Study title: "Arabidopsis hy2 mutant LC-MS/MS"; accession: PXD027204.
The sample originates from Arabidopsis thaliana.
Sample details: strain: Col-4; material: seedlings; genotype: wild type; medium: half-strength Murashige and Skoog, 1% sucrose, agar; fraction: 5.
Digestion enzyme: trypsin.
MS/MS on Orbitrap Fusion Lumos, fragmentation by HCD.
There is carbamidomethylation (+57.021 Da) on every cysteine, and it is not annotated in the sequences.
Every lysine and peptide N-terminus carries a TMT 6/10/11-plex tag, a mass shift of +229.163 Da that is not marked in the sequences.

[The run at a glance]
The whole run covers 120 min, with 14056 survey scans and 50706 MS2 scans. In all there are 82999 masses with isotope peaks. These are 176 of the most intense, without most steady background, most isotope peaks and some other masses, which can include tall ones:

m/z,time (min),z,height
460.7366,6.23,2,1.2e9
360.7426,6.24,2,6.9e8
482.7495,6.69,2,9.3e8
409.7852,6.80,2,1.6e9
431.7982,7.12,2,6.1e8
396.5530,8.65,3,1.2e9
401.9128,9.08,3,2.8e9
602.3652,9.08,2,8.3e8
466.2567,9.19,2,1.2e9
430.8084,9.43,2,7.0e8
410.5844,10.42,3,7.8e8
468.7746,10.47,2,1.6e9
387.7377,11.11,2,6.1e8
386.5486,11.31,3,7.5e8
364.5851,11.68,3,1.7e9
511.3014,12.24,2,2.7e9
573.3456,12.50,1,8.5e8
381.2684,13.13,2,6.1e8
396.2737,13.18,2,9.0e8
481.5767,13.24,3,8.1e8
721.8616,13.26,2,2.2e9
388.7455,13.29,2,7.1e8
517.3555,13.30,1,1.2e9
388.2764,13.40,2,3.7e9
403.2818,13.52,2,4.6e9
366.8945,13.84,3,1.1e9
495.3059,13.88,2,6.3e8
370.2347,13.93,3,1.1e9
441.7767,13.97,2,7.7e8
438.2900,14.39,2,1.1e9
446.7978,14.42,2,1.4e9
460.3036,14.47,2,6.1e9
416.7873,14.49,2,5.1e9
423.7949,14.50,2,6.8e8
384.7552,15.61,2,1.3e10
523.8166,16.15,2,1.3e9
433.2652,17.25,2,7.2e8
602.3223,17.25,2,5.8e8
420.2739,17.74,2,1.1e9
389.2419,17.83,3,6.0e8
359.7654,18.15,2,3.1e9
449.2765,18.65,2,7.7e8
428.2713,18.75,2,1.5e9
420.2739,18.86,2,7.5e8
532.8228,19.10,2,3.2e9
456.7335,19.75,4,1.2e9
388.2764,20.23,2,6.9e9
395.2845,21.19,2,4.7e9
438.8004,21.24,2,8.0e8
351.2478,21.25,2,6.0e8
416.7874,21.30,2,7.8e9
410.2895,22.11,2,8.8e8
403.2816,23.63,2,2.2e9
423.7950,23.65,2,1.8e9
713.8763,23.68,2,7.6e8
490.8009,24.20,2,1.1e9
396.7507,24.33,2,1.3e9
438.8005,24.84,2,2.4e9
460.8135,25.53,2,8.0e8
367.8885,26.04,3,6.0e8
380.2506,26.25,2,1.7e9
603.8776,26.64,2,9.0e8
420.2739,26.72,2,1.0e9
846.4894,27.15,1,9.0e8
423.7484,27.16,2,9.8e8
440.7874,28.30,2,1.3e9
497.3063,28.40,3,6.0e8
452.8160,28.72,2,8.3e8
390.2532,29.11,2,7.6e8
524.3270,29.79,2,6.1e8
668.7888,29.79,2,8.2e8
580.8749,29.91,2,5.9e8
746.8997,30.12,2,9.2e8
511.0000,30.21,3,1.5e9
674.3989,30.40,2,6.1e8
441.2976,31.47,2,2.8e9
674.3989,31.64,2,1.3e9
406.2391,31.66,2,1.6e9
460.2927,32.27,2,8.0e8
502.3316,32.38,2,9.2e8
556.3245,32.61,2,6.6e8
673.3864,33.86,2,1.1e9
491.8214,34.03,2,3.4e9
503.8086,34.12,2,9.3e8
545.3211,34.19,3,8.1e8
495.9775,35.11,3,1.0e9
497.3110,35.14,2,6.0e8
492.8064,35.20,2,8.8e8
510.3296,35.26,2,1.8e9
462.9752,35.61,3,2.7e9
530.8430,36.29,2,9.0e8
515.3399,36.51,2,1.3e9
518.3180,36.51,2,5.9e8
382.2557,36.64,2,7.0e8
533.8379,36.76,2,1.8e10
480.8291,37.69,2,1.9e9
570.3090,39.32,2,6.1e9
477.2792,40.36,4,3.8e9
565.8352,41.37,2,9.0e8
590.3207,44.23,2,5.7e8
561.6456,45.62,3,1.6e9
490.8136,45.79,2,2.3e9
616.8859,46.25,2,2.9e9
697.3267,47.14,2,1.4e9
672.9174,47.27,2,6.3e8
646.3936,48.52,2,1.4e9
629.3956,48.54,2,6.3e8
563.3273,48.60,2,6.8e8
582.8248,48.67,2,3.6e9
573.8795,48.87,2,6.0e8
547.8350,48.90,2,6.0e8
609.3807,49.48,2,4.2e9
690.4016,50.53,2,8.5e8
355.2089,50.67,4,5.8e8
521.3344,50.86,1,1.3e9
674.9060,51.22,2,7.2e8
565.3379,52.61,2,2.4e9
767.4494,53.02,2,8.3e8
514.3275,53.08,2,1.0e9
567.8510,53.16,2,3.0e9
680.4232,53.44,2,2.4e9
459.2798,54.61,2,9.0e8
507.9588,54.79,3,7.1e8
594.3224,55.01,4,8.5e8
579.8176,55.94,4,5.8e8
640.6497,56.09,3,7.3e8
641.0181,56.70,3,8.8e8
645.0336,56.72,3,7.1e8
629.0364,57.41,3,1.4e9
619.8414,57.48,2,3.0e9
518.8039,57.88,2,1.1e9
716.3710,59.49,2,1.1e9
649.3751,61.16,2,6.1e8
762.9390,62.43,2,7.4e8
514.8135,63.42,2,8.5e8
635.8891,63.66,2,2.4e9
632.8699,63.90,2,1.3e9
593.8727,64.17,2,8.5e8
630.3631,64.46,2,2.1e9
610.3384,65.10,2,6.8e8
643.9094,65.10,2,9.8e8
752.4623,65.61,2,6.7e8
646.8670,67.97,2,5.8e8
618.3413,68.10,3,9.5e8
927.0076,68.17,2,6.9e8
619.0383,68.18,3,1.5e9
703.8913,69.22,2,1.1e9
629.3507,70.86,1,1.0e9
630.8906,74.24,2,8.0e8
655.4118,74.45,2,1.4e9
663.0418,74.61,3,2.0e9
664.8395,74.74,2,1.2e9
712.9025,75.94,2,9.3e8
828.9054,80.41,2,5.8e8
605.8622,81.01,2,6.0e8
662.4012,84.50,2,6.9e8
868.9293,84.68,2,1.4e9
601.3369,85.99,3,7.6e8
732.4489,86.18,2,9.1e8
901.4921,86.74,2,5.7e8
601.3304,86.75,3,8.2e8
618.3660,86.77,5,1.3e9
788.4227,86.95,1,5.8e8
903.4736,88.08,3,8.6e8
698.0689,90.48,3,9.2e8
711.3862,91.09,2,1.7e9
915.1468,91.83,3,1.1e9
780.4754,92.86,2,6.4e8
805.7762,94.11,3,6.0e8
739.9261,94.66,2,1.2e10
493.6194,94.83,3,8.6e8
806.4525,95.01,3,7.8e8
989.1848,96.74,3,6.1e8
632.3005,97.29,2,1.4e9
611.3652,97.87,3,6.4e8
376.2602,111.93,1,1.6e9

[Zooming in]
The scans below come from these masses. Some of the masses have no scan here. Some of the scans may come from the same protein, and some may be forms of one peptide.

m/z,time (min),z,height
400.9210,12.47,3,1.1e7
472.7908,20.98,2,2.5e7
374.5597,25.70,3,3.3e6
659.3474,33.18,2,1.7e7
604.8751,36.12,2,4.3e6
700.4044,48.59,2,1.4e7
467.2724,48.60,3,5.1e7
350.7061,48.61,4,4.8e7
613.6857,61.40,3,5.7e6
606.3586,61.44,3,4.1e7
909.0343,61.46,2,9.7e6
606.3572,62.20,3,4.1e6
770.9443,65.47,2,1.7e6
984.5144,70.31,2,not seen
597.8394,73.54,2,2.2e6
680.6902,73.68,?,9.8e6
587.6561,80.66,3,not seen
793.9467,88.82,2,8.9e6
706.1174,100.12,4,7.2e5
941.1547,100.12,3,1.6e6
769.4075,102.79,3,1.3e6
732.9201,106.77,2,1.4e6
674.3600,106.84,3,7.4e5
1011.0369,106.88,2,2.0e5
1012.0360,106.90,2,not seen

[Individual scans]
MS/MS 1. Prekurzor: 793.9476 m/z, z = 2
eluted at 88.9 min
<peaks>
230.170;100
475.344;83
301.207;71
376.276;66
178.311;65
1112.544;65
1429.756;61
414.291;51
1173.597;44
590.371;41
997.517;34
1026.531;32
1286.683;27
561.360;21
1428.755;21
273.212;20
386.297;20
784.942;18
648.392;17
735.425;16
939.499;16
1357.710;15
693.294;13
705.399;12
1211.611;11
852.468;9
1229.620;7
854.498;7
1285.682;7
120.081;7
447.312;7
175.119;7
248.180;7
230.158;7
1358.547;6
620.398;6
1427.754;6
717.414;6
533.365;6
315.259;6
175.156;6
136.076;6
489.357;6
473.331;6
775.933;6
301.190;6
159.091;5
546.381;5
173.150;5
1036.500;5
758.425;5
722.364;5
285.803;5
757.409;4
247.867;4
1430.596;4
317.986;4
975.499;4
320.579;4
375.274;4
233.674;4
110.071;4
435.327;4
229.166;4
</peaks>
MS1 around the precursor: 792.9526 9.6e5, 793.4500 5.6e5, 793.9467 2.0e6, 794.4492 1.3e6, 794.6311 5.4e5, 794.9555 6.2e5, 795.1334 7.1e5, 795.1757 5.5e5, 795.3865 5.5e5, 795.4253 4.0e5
Peak assignments:
y1: 376.276
y2: 475.344
y3: 590.371
y4: 705.399
y5: 852.468
y6: 939.499
y7: 1026.531
y8: 1173.597
y9: 1286.683
b1: 301.207
b2: 414.291
b3: 561.360
b4: 648.392
b5: 735.425
b7: 997.517
b8: 1112.544
b9: 1211.611
b5-18: 717.414
a1: 273.212
a2: 386.297
a3: 533.365
a4: 620.398
parent-18^2: 784.942
immonium F: 120.081
whole tag: 230.170
Best candidate: AIFSSFDDVK (0.99)
Source protein: Arabinosyltransferase XEG113 (XEG113, Q8VXZ5)

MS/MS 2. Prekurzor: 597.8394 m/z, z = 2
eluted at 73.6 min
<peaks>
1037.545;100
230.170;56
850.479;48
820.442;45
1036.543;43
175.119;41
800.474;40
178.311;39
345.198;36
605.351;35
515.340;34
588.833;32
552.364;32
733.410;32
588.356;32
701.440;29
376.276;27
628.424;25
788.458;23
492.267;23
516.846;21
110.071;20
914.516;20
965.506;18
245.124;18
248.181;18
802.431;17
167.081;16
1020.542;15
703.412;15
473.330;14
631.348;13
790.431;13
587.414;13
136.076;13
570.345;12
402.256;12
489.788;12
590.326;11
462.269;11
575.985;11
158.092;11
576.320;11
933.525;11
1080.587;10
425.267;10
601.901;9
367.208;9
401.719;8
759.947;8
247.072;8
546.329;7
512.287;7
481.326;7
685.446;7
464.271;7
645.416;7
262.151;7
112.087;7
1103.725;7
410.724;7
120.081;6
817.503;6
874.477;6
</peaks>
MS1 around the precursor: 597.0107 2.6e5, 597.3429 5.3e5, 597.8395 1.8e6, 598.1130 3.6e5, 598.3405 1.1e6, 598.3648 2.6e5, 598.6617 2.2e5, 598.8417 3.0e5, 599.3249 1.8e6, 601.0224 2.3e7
Peak assignments:
y1: 175.119
y2: 262.151
y4: 462.269
y5: 590.326
y6: 703.412
y7: 850.479
b1: 345.198
b2: 492.267
b3: 605.351
b4: 733.410
b5: 820.442
b6: 933.525
y1-17: 158.092
y2-17: 245.124
b5-18: 802.431
a2: 464.271
parent-18^2: 588.833
immonium R-17: 112.087
immonium F: 120.081
whole tag: 230.170
Best candidate: DFLQSLSR (0.99)
Source protein: Nuclear pore complex protein NUP93A (NUP93A, O22224)

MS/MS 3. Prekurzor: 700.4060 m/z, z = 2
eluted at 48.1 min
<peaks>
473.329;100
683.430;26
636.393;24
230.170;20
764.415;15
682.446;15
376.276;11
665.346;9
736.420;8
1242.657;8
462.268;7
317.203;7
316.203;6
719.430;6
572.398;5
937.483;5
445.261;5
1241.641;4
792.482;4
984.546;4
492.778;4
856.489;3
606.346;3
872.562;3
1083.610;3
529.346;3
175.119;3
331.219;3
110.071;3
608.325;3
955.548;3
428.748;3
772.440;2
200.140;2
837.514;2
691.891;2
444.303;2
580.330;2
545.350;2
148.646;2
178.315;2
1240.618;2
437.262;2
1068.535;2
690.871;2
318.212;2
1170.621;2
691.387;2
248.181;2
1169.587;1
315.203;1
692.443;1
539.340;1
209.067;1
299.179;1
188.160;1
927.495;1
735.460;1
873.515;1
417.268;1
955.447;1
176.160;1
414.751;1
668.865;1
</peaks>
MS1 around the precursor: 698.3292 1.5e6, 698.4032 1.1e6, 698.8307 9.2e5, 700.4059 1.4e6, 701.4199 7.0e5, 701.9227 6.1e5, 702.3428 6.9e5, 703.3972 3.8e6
Peak assignments:
y1: 376.276
y2: 539.340
y3: 636.393
y4: 735.460
y5: 792.482
y6: 955.548
y7: 1083.610
b1: 317.203
b2: 445.261
b3: 608.325
b4: 665.346
b5: 764.415
a2: 417.268
a3: 580.330
a5: 736.420
parent-17^2: 691.891
whole tag: 230.170
Best candidate: SQYGVPYK (0.99)
Source protein: Pumilio homolog 1 (APUM1, Q9ZW07) (or a close relative)
Another precursor seems to contribute: TITYNDLSSR [z=2] - y1 175.119, b2 444.303, y4 462.268, b3 545.350, b6 937.483, y8 955.447, y9 1068.535

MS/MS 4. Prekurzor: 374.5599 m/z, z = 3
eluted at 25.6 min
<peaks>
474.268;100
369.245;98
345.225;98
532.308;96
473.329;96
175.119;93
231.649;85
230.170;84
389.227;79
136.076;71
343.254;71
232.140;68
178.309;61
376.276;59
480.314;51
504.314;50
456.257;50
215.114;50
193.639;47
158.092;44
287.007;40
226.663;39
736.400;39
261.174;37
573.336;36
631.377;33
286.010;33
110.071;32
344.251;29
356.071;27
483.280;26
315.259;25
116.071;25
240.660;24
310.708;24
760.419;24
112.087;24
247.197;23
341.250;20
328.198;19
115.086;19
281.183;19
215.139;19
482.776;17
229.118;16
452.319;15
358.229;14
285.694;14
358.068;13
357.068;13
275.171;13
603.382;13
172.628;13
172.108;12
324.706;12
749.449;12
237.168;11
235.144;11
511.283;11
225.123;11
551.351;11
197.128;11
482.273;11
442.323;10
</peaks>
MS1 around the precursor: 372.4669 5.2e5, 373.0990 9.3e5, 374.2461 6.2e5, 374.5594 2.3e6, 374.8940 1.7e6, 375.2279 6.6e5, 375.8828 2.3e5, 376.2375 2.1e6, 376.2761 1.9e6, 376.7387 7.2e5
Peak assignments:
y1: 175.119
y2: 232.140
y3: 345.225
y4: 474.268
y5: 573.336
y6: 736.400
b1^2: 193.639
b2^2: 275.171
b3^2: 324.706
b4^2: 389.227
y1-17: 158.092
y2-17: 215.114
y3-17: 328.198
y4-18: 456.257
b2-17: 532.308
b3-17: 631.377
b4-17: 760.419
internal VE: 229.118
immonium R-17: 112.087
immonium Y: 136.076
whole tag: 230.170
Best candidate: RYVEIGR (0.99)
Source protein: Large ribosomal subunit protein eL14y (RPL14B, Q9T043)

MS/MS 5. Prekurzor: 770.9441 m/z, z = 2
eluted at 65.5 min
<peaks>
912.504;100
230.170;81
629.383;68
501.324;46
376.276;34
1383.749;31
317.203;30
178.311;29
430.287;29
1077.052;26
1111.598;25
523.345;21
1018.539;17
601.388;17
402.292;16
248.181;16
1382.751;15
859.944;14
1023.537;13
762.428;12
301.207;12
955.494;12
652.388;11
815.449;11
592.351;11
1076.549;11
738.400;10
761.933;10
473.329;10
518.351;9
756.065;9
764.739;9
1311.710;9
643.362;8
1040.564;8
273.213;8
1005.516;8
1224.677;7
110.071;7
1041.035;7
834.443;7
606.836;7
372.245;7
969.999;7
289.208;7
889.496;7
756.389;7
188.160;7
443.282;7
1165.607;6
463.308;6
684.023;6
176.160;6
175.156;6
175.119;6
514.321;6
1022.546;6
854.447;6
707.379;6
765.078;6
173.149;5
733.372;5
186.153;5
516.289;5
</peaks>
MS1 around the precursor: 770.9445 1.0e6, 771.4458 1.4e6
Peak assignments:
y1: 376.276
y2: 523.345
y3: 652.388
y4: 815.449
y5: 912.504
y6: 1040.564
y7: 1111.598
y8: 1224.677
b1: 317.203
b2: 430.287
b3: 501.324
b4: 629.383
b6: 889.496
b7: 1018.539
b8: 1165.607
y6-18: 1022.546
y6-17: 1023.537
a1: 289.208
a2: 402.292
a3: 473.329
a4: 601.388
parent-18^2: 761.933
parent-17^2: 762.428
whole tag: 230.170
Best candidate: SIAQPYEFK (0.99)
Source protein: Peptidyl-prolyl cis-trans isomerase FKBP18, chloroplastic (FKBP18, Q9LM71)

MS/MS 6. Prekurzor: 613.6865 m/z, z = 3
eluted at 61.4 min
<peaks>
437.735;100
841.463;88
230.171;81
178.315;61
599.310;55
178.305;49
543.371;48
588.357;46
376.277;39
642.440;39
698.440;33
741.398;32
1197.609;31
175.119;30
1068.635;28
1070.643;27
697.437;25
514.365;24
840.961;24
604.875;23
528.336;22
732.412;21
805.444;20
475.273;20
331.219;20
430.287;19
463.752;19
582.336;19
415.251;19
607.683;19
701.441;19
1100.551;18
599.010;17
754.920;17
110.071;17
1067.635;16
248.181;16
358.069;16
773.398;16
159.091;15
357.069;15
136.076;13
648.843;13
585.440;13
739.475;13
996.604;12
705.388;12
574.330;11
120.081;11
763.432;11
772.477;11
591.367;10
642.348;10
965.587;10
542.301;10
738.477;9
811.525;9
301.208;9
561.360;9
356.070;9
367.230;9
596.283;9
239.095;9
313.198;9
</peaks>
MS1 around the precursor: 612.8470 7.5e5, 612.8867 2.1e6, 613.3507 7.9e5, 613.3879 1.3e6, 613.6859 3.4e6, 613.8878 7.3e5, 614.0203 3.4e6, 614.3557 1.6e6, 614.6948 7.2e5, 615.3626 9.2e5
Peak assignments: nothing assigned
Best candidate: no peptide assigned

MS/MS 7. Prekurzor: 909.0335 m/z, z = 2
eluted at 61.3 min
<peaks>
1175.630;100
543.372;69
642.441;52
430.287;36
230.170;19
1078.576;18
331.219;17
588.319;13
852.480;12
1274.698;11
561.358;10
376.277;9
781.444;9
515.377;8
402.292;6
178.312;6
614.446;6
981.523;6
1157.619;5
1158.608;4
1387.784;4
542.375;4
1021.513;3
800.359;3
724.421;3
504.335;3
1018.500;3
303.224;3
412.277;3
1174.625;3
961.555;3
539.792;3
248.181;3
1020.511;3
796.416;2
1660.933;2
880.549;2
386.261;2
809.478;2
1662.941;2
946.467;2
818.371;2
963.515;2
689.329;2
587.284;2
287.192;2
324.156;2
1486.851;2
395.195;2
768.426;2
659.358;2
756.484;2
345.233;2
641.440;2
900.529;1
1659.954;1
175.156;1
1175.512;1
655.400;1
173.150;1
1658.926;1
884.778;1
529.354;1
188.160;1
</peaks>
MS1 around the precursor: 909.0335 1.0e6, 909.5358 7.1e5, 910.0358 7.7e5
Peak assignments:
y1: 376.277
y2: 504.335
y3: 561.358
y4: 724.421
y5: 781.444
y6: 852.480
y7: 981.523
y8: 1078.576
y8^2: 539.792
y9: 1175.630
y9^2: 588.319
y10: 1274.698
y11: 1387.784
y12: 1486.851
b1: 331.219
b2: 430.287
b3: 543.372
b4: 642.441
y7-18: 963.515
y9-18: 1157.619
y9-17: 1158.608
b2-18: 412.277
a1: 303.224
a2: 402.292
a3: 515.377
a4: 614.446
parent-17^2: 900.529
internal PPE: 324.156
internal PPEA: 395.195
whole tag: 230.170
Best candidate: TVIVPPEAGYGQK (0.99)
Source protein: Peptidyl-prolyl cis-trans isomerase FKBP18, chloroplastic (FKBP18, Q9LM71)

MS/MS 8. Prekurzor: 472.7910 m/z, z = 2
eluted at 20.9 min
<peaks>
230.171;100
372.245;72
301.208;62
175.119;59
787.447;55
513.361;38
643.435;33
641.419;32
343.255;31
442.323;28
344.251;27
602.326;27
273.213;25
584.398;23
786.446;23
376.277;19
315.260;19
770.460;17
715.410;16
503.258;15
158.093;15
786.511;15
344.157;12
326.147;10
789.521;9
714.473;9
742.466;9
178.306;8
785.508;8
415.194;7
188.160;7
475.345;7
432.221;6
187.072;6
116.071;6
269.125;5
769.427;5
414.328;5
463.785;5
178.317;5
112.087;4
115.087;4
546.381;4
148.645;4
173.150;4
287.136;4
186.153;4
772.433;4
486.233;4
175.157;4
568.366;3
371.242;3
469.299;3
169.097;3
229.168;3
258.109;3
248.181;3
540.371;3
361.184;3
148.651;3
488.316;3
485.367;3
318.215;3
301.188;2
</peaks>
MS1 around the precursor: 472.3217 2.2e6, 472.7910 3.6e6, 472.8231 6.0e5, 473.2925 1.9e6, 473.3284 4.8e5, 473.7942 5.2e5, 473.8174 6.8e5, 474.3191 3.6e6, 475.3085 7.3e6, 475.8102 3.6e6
Peak assignments:
y1: 175.119
y3: 361.184
y4: 432.221
y5: 503.258
y6: 602.326
b1: 343.255
b2: 442.323
b3: 513.361
b4: 584.398
b5: 641.419
b6: 770.460
y1-17: 158.093
y2-17: 287.136
y3-17: 344.157
y4-17: 415.194
y5-17: 486.233
a1: 315.260
a2: 414.328
a3: 485.367
a6: 742.466
parent-18^2: 463.785
internal AGE: 258.109
immonium R-17: 112.087
whole tag: 230.171
Best candidate: LVAAGER (0.99)
Source protein: Pumilio homolog 1 (APUM1, Q9ZW07) (or a close relative)

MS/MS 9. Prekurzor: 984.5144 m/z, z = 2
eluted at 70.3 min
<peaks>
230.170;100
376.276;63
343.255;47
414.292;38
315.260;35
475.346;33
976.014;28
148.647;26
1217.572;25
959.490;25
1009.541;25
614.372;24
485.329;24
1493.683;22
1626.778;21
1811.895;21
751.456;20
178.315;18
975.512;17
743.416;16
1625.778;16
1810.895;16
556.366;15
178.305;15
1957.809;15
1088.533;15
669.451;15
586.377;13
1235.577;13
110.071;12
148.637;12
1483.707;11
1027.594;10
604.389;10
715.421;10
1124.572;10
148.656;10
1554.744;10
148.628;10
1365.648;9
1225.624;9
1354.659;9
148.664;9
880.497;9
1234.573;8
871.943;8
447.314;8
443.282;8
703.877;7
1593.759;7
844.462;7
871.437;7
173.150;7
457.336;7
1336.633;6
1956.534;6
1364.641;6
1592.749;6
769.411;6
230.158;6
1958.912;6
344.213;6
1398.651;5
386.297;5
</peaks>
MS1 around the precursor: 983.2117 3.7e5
Peak assignments:
y1: 376.276
y2: 475.346
y3: 604.389
y4: 751.456
y5: 880.497
y6: 1009.541
y7: 1124.572
y8: 1225.624
y9: 1354.659
y10: 1483.707
y11: 1554.744
y12: 1625.778
b1: 343.255
b2: 414.292
b3: 485.329
b4: 614.372
b5: 743.416
b6: 844.462
b7: 959.490
b8: 1088.533
b9: 1217.572
b10: 1364.641
b11: 1493.683
b12: 1592.749
y3-18: 586.377
a1: 315.260
a2: 386.297
a3: 457.336
a5: 715.421
parent-18^2: 975.512
whole tag: 230.170
parent-18^2 isotope: 976.014
b10 isotope: 1365.648
b12 isotope: 1593.759
y12 isotope: 1626.778
Best candidate: IAAEETDEEFEVK (0.99)
Source protein: Protein WVD2-like 1 (WDL1, Q8GYX9)

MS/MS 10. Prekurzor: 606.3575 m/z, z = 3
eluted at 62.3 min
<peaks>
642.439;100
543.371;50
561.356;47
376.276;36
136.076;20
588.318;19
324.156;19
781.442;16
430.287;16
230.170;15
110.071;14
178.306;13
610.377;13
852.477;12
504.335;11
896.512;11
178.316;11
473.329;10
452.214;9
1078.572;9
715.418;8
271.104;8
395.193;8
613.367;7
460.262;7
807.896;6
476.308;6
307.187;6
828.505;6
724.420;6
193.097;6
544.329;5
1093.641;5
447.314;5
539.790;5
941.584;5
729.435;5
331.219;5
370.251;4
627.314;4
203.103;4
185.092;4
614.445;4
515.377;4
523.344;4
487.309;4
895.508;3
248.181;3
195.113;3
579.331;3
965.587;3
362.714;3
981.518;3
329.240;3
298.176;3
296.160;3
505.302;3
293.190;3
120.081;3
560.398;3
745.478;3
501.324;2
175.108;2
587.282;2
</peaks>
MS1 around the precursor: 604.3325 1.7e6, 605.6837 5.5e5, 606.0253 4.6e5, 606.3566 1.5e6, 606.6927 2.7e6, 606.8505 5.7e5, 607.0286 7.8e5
Same neutral mass as scan 7, in a different charge state. The peaks in common include scan 7's y3, y4, y5, y6, y7, y8, y8^2 and y9^2.
Peak assignments:
y1: 376.276
y2: 504.335
y3: 561.356
y4: 724.420
y4^2: 362.714
y5: 781.442
y6: 852.477
y7: 981.518
y8: 1078.572
y8^2: 539.790
y9^2: 588.318
b1: 331.219
b2: 430.287
b3: 543.371
b4: 642.439
b7: 965.587
b9: 1093.641
y2-17: 487.309
y3-17: 544.329
a3: 515.377
a4: 614.445
internal PP: 195.113
internal PPE: 324.156
internal PPEA: 395.193
internal PPEAG: 452.214
immonium Y: 136.076
whole tag: 230.170
Best candidate: TVIVPPEAGYGQK (0.99)
Source protein: Peptidyl-prolyl cis-trans isomerase FKBP18, chloroplastic (FKBP18, Q9LM71)

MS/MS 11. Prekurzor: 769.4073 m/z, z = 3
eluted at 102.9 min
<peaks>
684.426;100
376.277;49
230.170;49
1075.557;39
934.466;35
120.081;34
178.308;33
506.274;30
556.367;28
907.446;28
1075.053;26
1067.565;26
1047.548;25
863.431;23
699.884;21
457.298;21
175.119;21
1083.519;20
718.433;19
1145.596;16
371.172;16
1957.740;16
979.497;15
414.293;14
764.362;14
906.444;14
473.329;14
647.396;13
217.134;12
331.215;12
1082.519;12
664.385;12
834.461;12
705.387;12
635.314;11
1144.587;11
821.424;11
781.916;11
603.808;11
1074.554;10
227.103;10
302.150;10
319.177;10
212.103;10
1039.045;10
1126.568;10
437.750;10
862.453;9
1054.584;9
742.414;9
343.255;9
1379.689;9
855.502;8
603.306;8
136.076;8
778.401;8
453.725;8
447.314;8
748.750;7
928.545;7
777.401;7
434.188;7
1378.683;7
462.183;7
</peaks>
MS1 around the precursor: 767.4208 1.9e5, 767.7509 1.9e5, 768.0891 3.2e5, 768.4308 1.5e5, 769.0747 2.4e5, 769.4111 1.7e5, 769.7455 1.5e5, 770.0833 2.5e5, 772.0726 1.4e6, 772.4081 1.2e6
Peak assignments:
y1: 175.119
y4: 506.274
y5: 635.314
y6: 764.362
y7: 863.431
y8: 934.466
y9: 1047.548
b3: 457.298
b4: 556.367
b5: 684.426
b7: 928.545
b9: 1145.596
internal PFG: 302.150
internal PFGC: 462.183
immonium F: 120.081
whole tag: 230.170
Best candidate: GGLVQPFGCLIAVEEPSFR via the M+1 peak (0.90)

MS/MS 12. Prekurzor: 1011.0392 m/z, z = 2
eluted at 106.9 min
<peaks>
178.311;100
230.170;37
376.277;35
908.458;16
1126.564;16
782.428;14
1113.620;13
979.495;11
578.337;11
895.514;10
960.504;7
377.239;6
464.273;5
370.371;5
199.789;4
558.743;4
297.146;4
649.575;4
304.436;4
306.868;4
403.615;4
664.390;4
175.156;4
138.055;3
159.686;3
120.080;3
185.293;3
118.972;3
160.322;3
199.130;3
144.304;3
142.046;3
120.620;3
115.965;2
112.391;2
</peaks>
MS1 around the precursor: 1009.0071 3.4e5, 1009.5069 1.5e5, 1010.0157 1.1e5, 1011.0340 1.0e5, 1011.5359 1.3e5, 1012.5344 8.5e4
Peak assignments:
y1: 376.277
y3: 578.337
y5: 782.428
y6: 895.514
y8: 1113.620
b1: 377.239
b2: 464.273
b4: 664.390
b6: 908.458
b7: 979.495
b8: 1126.564
immonium F: 120.080
whole tag: 230.170
Best candidate: FSSIEDAFIGFSDK (0.99)
Source protein: Arabinosyltransferase XEG113 (XEG113, Q8VXZ5)

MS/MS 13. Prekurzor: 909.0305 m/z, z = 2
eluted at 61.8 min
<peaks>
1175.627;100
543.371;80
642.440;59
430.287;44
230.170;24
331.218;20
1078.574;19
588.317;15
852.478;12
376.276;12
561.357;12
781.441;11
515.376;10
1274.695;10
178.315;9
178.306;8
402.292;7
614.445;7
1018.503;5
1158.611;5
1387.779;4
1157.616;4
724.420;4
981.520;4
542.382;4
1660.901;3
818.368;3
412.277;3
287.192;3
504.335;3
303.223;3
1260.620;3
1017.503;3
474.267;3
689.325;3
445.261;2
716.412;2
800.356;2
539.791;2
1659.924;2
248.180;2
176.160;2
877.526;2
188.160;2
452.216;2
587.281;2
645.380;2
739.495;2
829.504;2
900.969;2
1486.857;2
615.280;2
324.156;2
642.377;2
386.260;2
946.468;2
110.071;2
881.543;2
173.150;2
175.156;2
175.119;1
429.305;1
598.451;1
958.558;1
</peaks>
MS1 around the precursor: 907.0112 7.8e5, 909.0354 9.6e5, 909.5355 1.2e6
The same neutral mass as scan 10, in a different charge state. The peaks in common include that scan's y3, y4, y5, y6, y7, y8, y8^2 and y9^2.
Peak assignments:
y1: 376.276
y2: 504.335
y3: 561.357
y4: 724.420
y5: 781.441
y6: 852.478
y7: 981.520
y8: 1078.574
y8^2: 539.791
y9: 1175.627
y9^2: 588.317
y10: 1274.695
y11: 1387.779
y12: 1486.857
b1: 331.218
b2: 430.287
b3: 543.371
b4: 642.440
b5: 739.495
y9-18: 1157.616
y9-17: 1158.611
b2-18: 412.277
a1: 303.223
a2: 402.292
a3: 515.376
a4: 614.445
internal PPE: 324.156
internal PPEAG: 452.216
internal PPEAGY: 615.280
whole tag: 230.170
Best candidate: TVIVPPEAGYGQK (0.99)
Source protein: Peptidyl-prolyl cis-trans isomerase FKBP18, chloroplastic (FKBP18, Q9LM71)

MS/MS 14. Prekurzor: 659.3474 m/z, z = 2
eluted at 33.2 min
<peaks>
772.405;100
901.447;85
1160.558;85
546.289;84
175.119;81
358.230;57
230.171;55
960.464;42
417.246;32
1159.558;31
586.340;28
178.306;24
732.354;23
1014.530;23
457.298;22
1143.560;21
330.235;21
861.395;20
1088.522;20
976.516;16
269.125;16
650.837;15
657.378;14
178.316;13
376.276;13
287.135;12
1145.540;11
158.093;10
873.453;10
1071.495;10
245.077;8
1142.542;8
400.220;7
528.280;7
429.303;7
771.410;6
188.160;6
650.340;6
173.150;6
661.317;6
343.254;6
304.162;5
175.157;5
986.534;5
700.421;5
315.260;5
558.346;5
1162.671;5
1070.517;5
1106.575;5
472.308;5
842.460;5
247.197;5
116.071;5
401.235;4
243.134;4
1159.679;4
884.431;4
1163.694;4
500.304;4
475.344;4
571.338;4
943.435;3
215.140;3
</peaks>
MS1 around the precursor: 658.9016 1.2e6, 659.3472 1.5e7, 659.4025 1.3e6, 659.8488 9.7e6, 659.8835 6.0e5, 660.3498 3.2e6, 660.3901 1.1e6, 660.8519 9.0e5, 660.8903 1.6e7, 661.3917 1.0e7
Peak assignments:
y1: 175.119
y2: 304.162
y3: 417.246
y4: 546.289
y5: 661.317
y6: 732.354
y7: 861.395
y8: 960.464
b1: 358.230
b2: 457.298
b3: 586.340
b4: 657.378
b5: 772.405
b6: 901.447
b7: 1014.530
y1-17: 158.093
y2-17: 287.135
y3-17: 400.220
y4-18: 528.280
y8-17: 943.435
a1: 330.235
a2: 429.303
a3: 558.346
a6: 873.453
a7: 986.534
parent-18^2: 650.340
parent-17^2: 650.837
internal EL-28: 215.140
internal EL: 243.134
internal DE: 245.077
whole tag: 230.171
Best candidate: QVEADELER (0.99)
Source protein: Pumilio homolog 1 (APUM1, Q9ZW07) (or a close relative)

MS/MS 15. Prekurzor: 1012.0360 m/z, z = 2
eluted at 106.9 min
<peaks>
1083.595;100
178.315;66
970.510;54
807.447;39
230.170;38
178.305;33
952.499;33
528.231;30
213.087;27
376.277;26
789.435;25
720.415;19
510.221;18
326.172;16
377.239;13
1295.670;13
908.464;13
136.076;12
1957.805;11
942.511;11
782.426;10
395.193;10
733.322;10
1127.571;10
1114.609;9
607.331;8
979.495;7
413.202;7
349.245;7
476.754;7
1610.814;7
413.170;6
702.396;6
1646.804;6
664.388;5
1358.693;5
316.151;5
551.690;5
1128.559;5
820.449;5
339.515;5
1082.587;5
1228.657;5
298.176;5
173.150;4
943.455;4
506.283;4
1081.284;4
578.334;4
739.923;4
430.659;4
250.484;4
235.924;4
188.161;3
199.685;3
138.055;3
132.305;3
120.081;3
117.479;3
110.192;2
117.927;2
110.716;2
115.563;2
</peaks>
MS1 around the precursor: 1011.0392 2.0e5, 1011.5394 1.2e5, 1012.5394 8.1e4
Peak assignments:
y1: 376.277
y3: 578.334
y5: 782.426
b1: 377.239
b4: 664.388
b6: 908.464
b7: 979.495
a1: 349.245
immonium F: 120.081
whole tag: 230.170
Best candidate: FSSIEDAFIGFSDK via the M+2 peak (0.85); alternatively something unlisted (0.15)
Source protein: Arabinosyltransferase XEG113 (XEG113, Q8VXZ5)

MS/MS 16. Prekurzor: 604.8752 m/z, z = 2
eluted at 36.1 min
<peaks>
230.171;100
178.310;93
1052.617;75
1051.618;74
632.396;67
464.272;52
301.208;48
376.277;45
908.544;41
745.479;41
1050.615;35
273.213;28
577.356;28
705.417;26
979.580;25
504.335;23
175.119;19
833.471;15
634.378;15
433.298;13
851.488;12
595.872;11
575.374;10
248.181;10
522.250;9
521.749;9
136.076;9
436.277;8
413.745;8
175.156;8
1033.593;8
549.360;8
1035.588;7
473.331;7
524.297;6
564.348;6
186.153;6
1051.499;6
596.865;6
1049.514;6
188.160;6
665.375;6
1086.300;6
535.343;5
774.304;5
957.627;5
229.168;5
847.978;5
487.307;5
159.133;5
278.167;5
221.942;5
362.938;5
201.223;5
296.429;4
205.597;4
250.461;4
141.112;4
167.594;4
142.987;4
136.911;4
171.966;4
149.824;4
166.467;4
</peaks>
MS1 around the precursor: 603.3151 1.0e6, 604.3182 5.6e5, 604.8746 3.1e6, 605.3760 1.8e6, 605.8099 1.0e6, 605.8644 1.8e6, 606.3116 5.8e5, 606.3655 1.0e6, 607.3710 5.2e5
Peak assignments:
y1: 376.277
y2: 504.335
y3: 575.374
y4: 632.396
y5: 745.479
y6: 908.544
b1: 301.208
b2: 464.272
b3: 577.356
b4: 634.378
b5: 705.417
b6: 833.471
y2-17: 487.307
a1: 273.213
a2: 436.277
a3: 549.360
parent-18^2: 595.872
immonium Y: 136.076
whole tag: 230.171
Best candidate: AYLGAQK (0.99)
Source protein: Pumilio homolog 1 (APUM1, Q9ZW07) (or a close relative)

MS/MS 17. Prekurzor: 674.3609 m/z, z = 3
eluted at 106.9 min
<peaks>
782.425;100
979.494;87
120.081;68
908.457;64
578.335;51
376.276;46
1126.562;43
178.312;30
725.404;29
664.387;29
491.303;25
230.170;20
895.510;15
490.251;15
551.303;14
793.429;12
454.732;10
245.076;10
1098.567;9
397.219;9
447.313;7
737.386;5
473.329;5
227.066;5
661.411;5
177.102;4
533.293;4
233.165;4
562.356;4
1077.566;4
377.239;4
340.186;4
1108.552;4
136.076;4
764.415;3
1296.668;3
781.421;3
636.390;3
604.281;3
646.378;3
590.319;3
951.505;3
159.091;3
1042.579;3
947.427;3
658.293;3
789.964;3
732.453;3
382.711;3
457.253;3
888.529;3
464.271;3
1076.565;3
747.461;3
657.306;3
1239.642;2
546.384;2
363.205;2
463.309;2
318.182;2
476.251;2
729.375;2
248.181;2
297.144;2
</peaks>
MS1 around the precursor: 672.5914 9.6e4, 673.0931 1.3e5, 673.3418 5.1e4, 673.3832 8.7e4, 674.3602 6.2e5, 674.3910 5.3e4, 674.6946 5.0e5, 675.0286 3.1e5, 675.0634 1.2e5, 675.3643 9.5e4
The same neutral mass as scan 12, at another charge and at about the same time. The peaks in common include scan 12's b4, b6, b7, b8, y1, y3, y5 and y6.
Peak assignments:
y1: 376.276
y2: 491.303
y3: 578.335
y4: 725.404
y4^2: 363.205
y5: 782.425
y6: 895.510
y7: 1042.579
b1: 377.239
b2: 464.271
b3: 551.303
b4: 664.387
b5: 793.429
b6: 908.457
b7: 979.494
b8: 1126.562
b9: 1239.642
b10: 1296.668
y5-18: 764.415
y5-18^2: 382.711
b3-18: 533.293
b4-18: 646.378
b8-18: 1108.552
a4: 636.390
a7: 951.505
a8: 1098.567
internal ED-18: 227.066
internal ED: 245.076
internal FIG: 318.182
immonium F: 120.081
whole tag: 230.170
Best candidate: FSSIEDAFIGFSDK (0.99)
Source protein: Arabinosyltransferase XEG113 (XEG113, Q8VXZ5)

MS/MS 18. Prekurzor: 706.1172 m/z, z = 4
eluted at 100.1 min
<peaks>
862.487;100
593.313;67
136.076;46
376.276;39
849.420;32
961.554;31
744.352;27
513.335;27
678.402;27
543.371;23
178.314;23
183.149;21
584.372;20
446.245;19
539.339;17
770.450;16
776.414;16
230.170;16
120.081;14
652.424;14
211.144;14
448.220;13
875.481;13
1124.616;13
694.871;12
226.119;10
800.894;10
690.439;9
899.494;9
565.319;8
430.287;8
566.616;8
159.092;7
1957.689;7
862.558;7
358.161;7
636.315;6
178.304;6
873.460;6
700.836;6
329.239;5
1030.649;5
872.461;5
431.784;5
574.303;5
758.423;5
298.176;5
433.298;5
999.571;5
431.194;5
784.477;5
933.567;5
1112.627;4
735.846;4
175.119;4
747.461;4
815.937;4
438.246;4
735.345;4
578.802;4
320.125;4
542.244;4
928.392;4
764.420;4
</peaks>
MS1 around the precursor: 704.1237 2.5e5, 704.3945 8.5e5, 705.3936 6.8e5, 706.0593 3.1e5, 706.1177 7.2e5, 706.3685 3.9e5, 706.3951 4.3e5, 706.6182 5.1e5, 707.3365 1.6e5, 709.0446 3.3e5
Peak assignments:
y1: 376.276
y2: 513.335
y3: 584.372
y4: 770.450
y5: 899.494
y7^2: 578.802
y8^2: 636.315
y9^2: 700.836
y10^2: 744.352
y11^2: 800.894
y12^2: 849.420
y12^3: 566.616
b1: 329.239
b2: 430.287
b3: 543.371
b4: 690.439
b5: 747.461
b6: 862.487
b7: 961.554
b8: 1124.616
y10-18^2: 735.345
y10-17^2: 735.846
a7: 933.567
internal PL-28: 183.149
internal PL: 211.144
internal PLS: 298.176
internal FGD: 320.125
internal PLSED: 542.244
immonium F: 120.081
immonium Y: 136.076
immonium W: 159.092
whole tag: 230.170
Best candidate: VTLFGDVYPLSEDEQEWAHK (0.99)
Source protein: CREG-like beta-barrel domain-containing protein (AXX17_At3g22590, A0A178VLY9)

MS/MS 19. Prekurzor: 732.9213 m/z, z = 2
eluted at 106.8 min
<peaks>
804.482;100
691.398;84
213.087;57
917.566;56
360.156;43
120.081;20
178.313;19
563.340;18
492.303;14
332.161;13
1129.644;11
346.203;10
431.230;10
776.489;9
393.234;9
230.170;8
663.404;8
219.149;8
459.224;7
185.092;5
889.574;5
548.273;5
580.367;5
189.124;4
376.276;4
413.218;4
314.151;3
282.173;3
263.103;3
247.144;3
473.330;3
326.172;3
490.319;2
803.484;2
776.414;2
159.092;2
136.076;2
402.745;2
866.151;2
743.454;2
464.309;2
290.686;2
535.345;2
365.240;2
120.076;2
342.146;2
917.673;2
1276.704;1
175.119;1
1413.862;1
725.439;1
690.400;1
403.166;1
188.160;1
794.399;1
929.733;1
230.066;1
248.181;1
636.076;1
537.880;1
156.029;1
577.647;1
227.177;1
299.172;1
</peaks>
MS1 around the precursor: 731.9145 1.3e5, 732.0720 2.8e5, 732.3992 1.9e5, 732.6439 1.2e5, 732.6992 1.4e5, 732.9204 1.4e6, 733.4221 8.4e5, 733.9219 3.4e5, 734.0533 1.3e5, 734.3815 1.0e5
Peak assignments:
y2: 189.124
y5: 548.273
b1: 393.234
b2: 492.303
b3: 563.340
b4: 691.398
b5: 804.482
b6: 917.566
b8: 1129.644
b9: 1276.704
a1: 365.240
a2: 464.309
a3: 535.345
a4: 663.404
a5: 776.489
a6: 889.574
internal PD-28: 185.092
internal PD: 213.087
internal FV-28: 219.149
internal LL: 227.177
internal FV: 247.144
internal DF: 263.103
internal VAQ: 299.172
internal LPD: 326.172
internal PDF: 360.156
internal PDFV: 459.224
immonium F: 120.081
immonium Y: 136.076
whole tag: 230.170
Best candidate: YVAQLLPDFVA (0.95)
Source protein: BEL1-like homeodomain protein 1 (BLH1, Q9SJ56)

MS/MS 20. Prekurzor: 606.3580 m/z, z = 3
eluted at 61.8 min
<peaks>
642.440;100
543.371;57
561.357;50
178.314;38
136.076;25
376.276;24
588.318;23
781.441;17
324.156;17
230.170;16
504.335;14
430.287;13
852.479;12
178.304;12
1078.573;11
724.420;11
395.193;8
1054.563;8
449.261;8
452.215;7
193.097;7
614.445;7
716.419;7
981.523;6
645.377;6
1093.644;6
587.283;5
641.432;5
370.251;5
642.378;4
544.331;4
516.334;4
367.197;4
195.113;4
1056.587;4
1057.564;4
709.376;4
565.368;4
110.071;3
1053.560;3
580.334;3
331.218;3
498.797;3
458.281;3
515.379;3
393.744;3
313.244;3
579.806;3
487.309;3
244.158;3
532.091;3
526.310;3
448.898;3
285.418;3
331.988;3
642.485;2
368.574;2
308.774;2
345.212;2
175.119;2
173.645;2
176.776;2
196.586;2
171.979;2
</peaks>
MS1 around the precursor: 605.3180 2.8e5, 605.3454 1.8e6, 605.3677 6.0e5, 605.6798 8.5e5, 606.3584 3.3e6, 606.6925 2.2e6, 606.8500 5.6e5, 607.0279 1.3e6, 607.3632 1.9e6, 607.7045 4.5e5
The same neutral mass as scan 7, at another charge. The peaks in common include scan 7's y2, y3, y4, y5, y6, y7, y8 and y9^2.
Peak assignments:
y1: 376.276
y2: 504.335
y3: 561.357
y4: 724.420
y5: 781.441
y6: 852.479
y7: 981.523
y8: 1078.573
y9^2: 588.318
b1: 331.218
b2: 430.287
b3: 543.371
b4: 642.440
b9: 1093.644
y2-17: 487.309
y2-17^2: 244.158
y3-17: 544.331
y9-17^2: 579.806
a3: 515.379
a4: 614.445
internal PP: 195.113
internal PPE: 324.156
internal PPEA: 395.193
internal PPEAG: 452.215
immonium Y: 136.076
whole tag: 230.170
Best candidate: TVIVPPEAGYGQK (0.99)
Source protein: Peptidyl-prolyl cis-trans isomerase FKBP18, chloroplastic (FKBP18, Q9LM71)

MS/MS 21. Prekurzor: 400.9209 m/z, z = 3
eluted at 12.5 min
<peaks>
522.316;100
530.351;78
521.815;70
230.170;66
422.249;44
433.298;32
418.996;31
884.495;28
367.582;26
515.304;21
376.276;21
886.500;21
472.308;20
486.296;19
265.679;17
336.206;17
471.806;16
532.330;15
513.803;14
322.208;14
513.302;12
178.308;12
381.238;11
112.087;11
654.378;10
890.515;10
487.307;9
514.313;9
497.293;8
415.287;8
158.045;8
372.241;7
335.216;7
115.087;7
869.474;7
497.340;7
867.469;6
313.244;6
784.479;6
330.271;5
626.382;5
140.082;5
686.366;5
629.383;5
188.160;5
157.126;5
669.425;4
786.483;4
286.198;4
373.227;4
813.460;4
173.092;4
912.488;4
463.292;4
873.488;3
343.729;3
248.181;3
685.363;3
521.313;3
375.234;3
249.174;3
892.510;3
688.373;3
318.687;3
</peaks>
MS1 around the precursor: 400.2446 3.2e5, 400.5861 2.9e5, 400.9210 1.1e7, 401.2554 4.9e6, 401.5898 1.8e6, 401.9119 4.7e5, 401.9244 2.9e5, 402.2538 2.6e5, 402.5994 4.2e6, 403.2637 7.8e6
Peak assignments:
y1: 376.276
y2: 433.298
y3: 530.351
y3^2: 265.679
y4^2: 343.729
b3: 515.304
b4^2: 336.206
y2-18: 415.287
y4-17: 669.425
y4-17^2: 335.216
b3-18: 497.293
b4-17: 654.378
a3: 487.307
immonium R-17: 112.087
whole tag: 230.170
Best candidate: VADRPGK (0.55); alternatively something unlisted (0.45)
Source protein: Uncharacterized protein (At3g19660, A0A384LEQ5), if the peptide is right

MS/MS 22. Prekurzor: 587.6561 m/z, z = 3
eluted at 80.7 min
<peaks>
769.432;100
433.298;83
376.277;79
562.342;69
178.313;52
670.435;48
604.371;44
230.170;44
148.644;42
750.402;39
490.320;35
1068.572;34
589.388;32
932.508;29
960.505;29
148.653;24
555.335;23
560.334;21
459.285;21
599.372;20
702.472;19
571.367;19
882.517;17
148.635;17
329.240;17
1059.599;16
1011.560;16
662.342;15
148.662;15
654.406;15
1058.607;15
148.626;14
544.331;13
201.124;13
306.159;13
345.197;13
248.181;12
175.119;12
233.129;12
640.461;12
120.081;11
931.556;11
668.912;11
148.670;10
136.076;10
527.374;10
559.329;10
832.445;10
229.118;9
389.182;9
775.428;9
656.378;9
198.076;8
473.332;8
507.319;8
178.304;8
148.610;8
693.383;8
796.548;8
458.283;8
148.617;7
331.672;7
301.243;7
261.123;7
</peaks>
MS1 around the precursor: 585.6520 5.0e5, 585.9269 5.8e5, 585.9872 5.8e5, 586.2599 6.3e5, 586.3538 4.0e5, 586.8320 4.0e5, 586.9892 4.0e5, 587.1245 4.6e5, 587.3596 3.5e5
Peak assignments:
y1: 376.277
y2: 433.298
y3: 562.342
y4: 693.383
y5: 750.402
b1: 329.240
b3: 555.335
b4: 654.406
b5: 769.432
b6: 882.517
b7: 1011.560
b8: 1068.572
y3-18: 544.331
a1: 301.243
whole tag: 230.170
Best candidate: VPEVDLEGMEGK (0.99)
Source protein: Ferredoxin-thioredoxin reductase subunit A1, chloroplastic (FTRA1, Q9FHL4)
Another precursor seems to contribute: LM(+15.99)GDLGQVVPMK [z=3] - y2 507.319, y3 604.371, b4 662.342, b5 775.428, b6 832.445, b7 960.505

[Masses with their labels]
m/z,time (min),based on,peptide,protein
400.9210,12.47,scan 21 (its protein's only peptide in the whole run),VADRPGK (uncertain),"Uncharacterized protein (A0A384LEQ5), if the peptide is right (rests on one peptide)"
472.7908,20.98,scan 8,LVAAGER,APUM1 (or a close relative)
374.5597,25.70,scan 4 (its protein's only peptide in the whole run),RYVEIGR,RPL14B (rests on one peptide)
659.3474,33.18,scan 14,QVEADELER,APUM1 (or a close relative)
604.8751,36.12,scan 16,AYLGAQK,APUM1 (or a close relative)
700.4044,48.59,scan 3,SQYGVPYK,APUM1 (or a close relative)
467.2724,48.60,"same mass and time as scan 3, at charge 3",SQYGVPYK,APUM1 (or a close relative)
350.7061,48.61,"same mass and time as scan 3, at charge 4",SQYGVPYK,APUM1 (or a close relative)
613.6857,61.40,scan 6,unassigned,-
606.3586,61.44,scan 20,TVIVPPEAGYGQK,FKBP18
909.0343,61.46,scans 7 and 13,TVIVPPEAGYGQK,FKBP18
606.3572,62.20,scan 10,TVIVPPEAGYGQK,FKBP18
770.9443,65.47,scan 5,SIAQPYEFK,FKBP18
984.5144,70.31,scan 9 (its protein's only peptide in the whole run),IAAEETDEEFEVK,WDL1 (rests on one peptide)
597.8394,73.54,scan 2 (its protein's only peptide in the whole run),DFLQSLSR,NUP93A (rests on one peptide)
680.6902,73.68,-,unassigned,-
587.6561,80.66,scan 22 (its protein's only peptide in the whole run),VPEVDLEGMEGK,FTRA1 (rests on one peptide)
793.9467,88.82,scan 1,AIFSSFDDVK,XEG113
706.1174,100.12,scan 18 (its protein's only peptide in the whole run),VTLFGDVYPLSEDEQEWAHK,CREG-like beta-barrel domain-containing protein (A0A178VLY9) (rests on one peptide)
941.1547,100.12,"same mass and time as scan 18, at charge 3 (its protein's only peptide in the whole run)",VTLFGDVYPLSEDEQEWAHK,CREG-like beta-barrel domain-containing protein (A0A178VLY9) (rests on one peptide)
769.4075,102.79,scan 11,GGLVQPFGCLIAVEEPSFR via the M+1 peak,-
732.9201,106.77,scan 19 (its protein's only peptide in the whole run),YVAQLLPDFVA,BLH1 (rests on one peptide)
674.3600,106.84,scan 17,FSSIEDAFIGFSDK,XEG113
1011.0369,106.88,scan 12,FSSIEDAFIGFSDK,XEG113
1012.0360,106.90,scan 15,FSSIEDAFIGFSDK via the M+2 peak,XEG113

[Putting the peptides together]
- Scans 1, 12, 15 and 17: 2 peptides of Arabinosyltransferase XEG113 (XEG113, Q8VXZ5). These scans cover residues 563-572 and 576-589 of its 644 residues.
- Scans 3, 8, 14 and 16: 4 peptides of Pumilio homolog 1 (APUM1, Q9ZW07). These scans cover residues 38-46, 520-534 and 949-955 of its 968 residues. Each could also come from a close relative.
- Scans 5, 7, 10, 13 and 20: 2 peptides of Peptidyl-prolyl cis-trans isomerase FKBP18, chloroplastic (FKBP18, Q9LM71). These scans cover residues 138-146 and 193-205 of its 232 residues.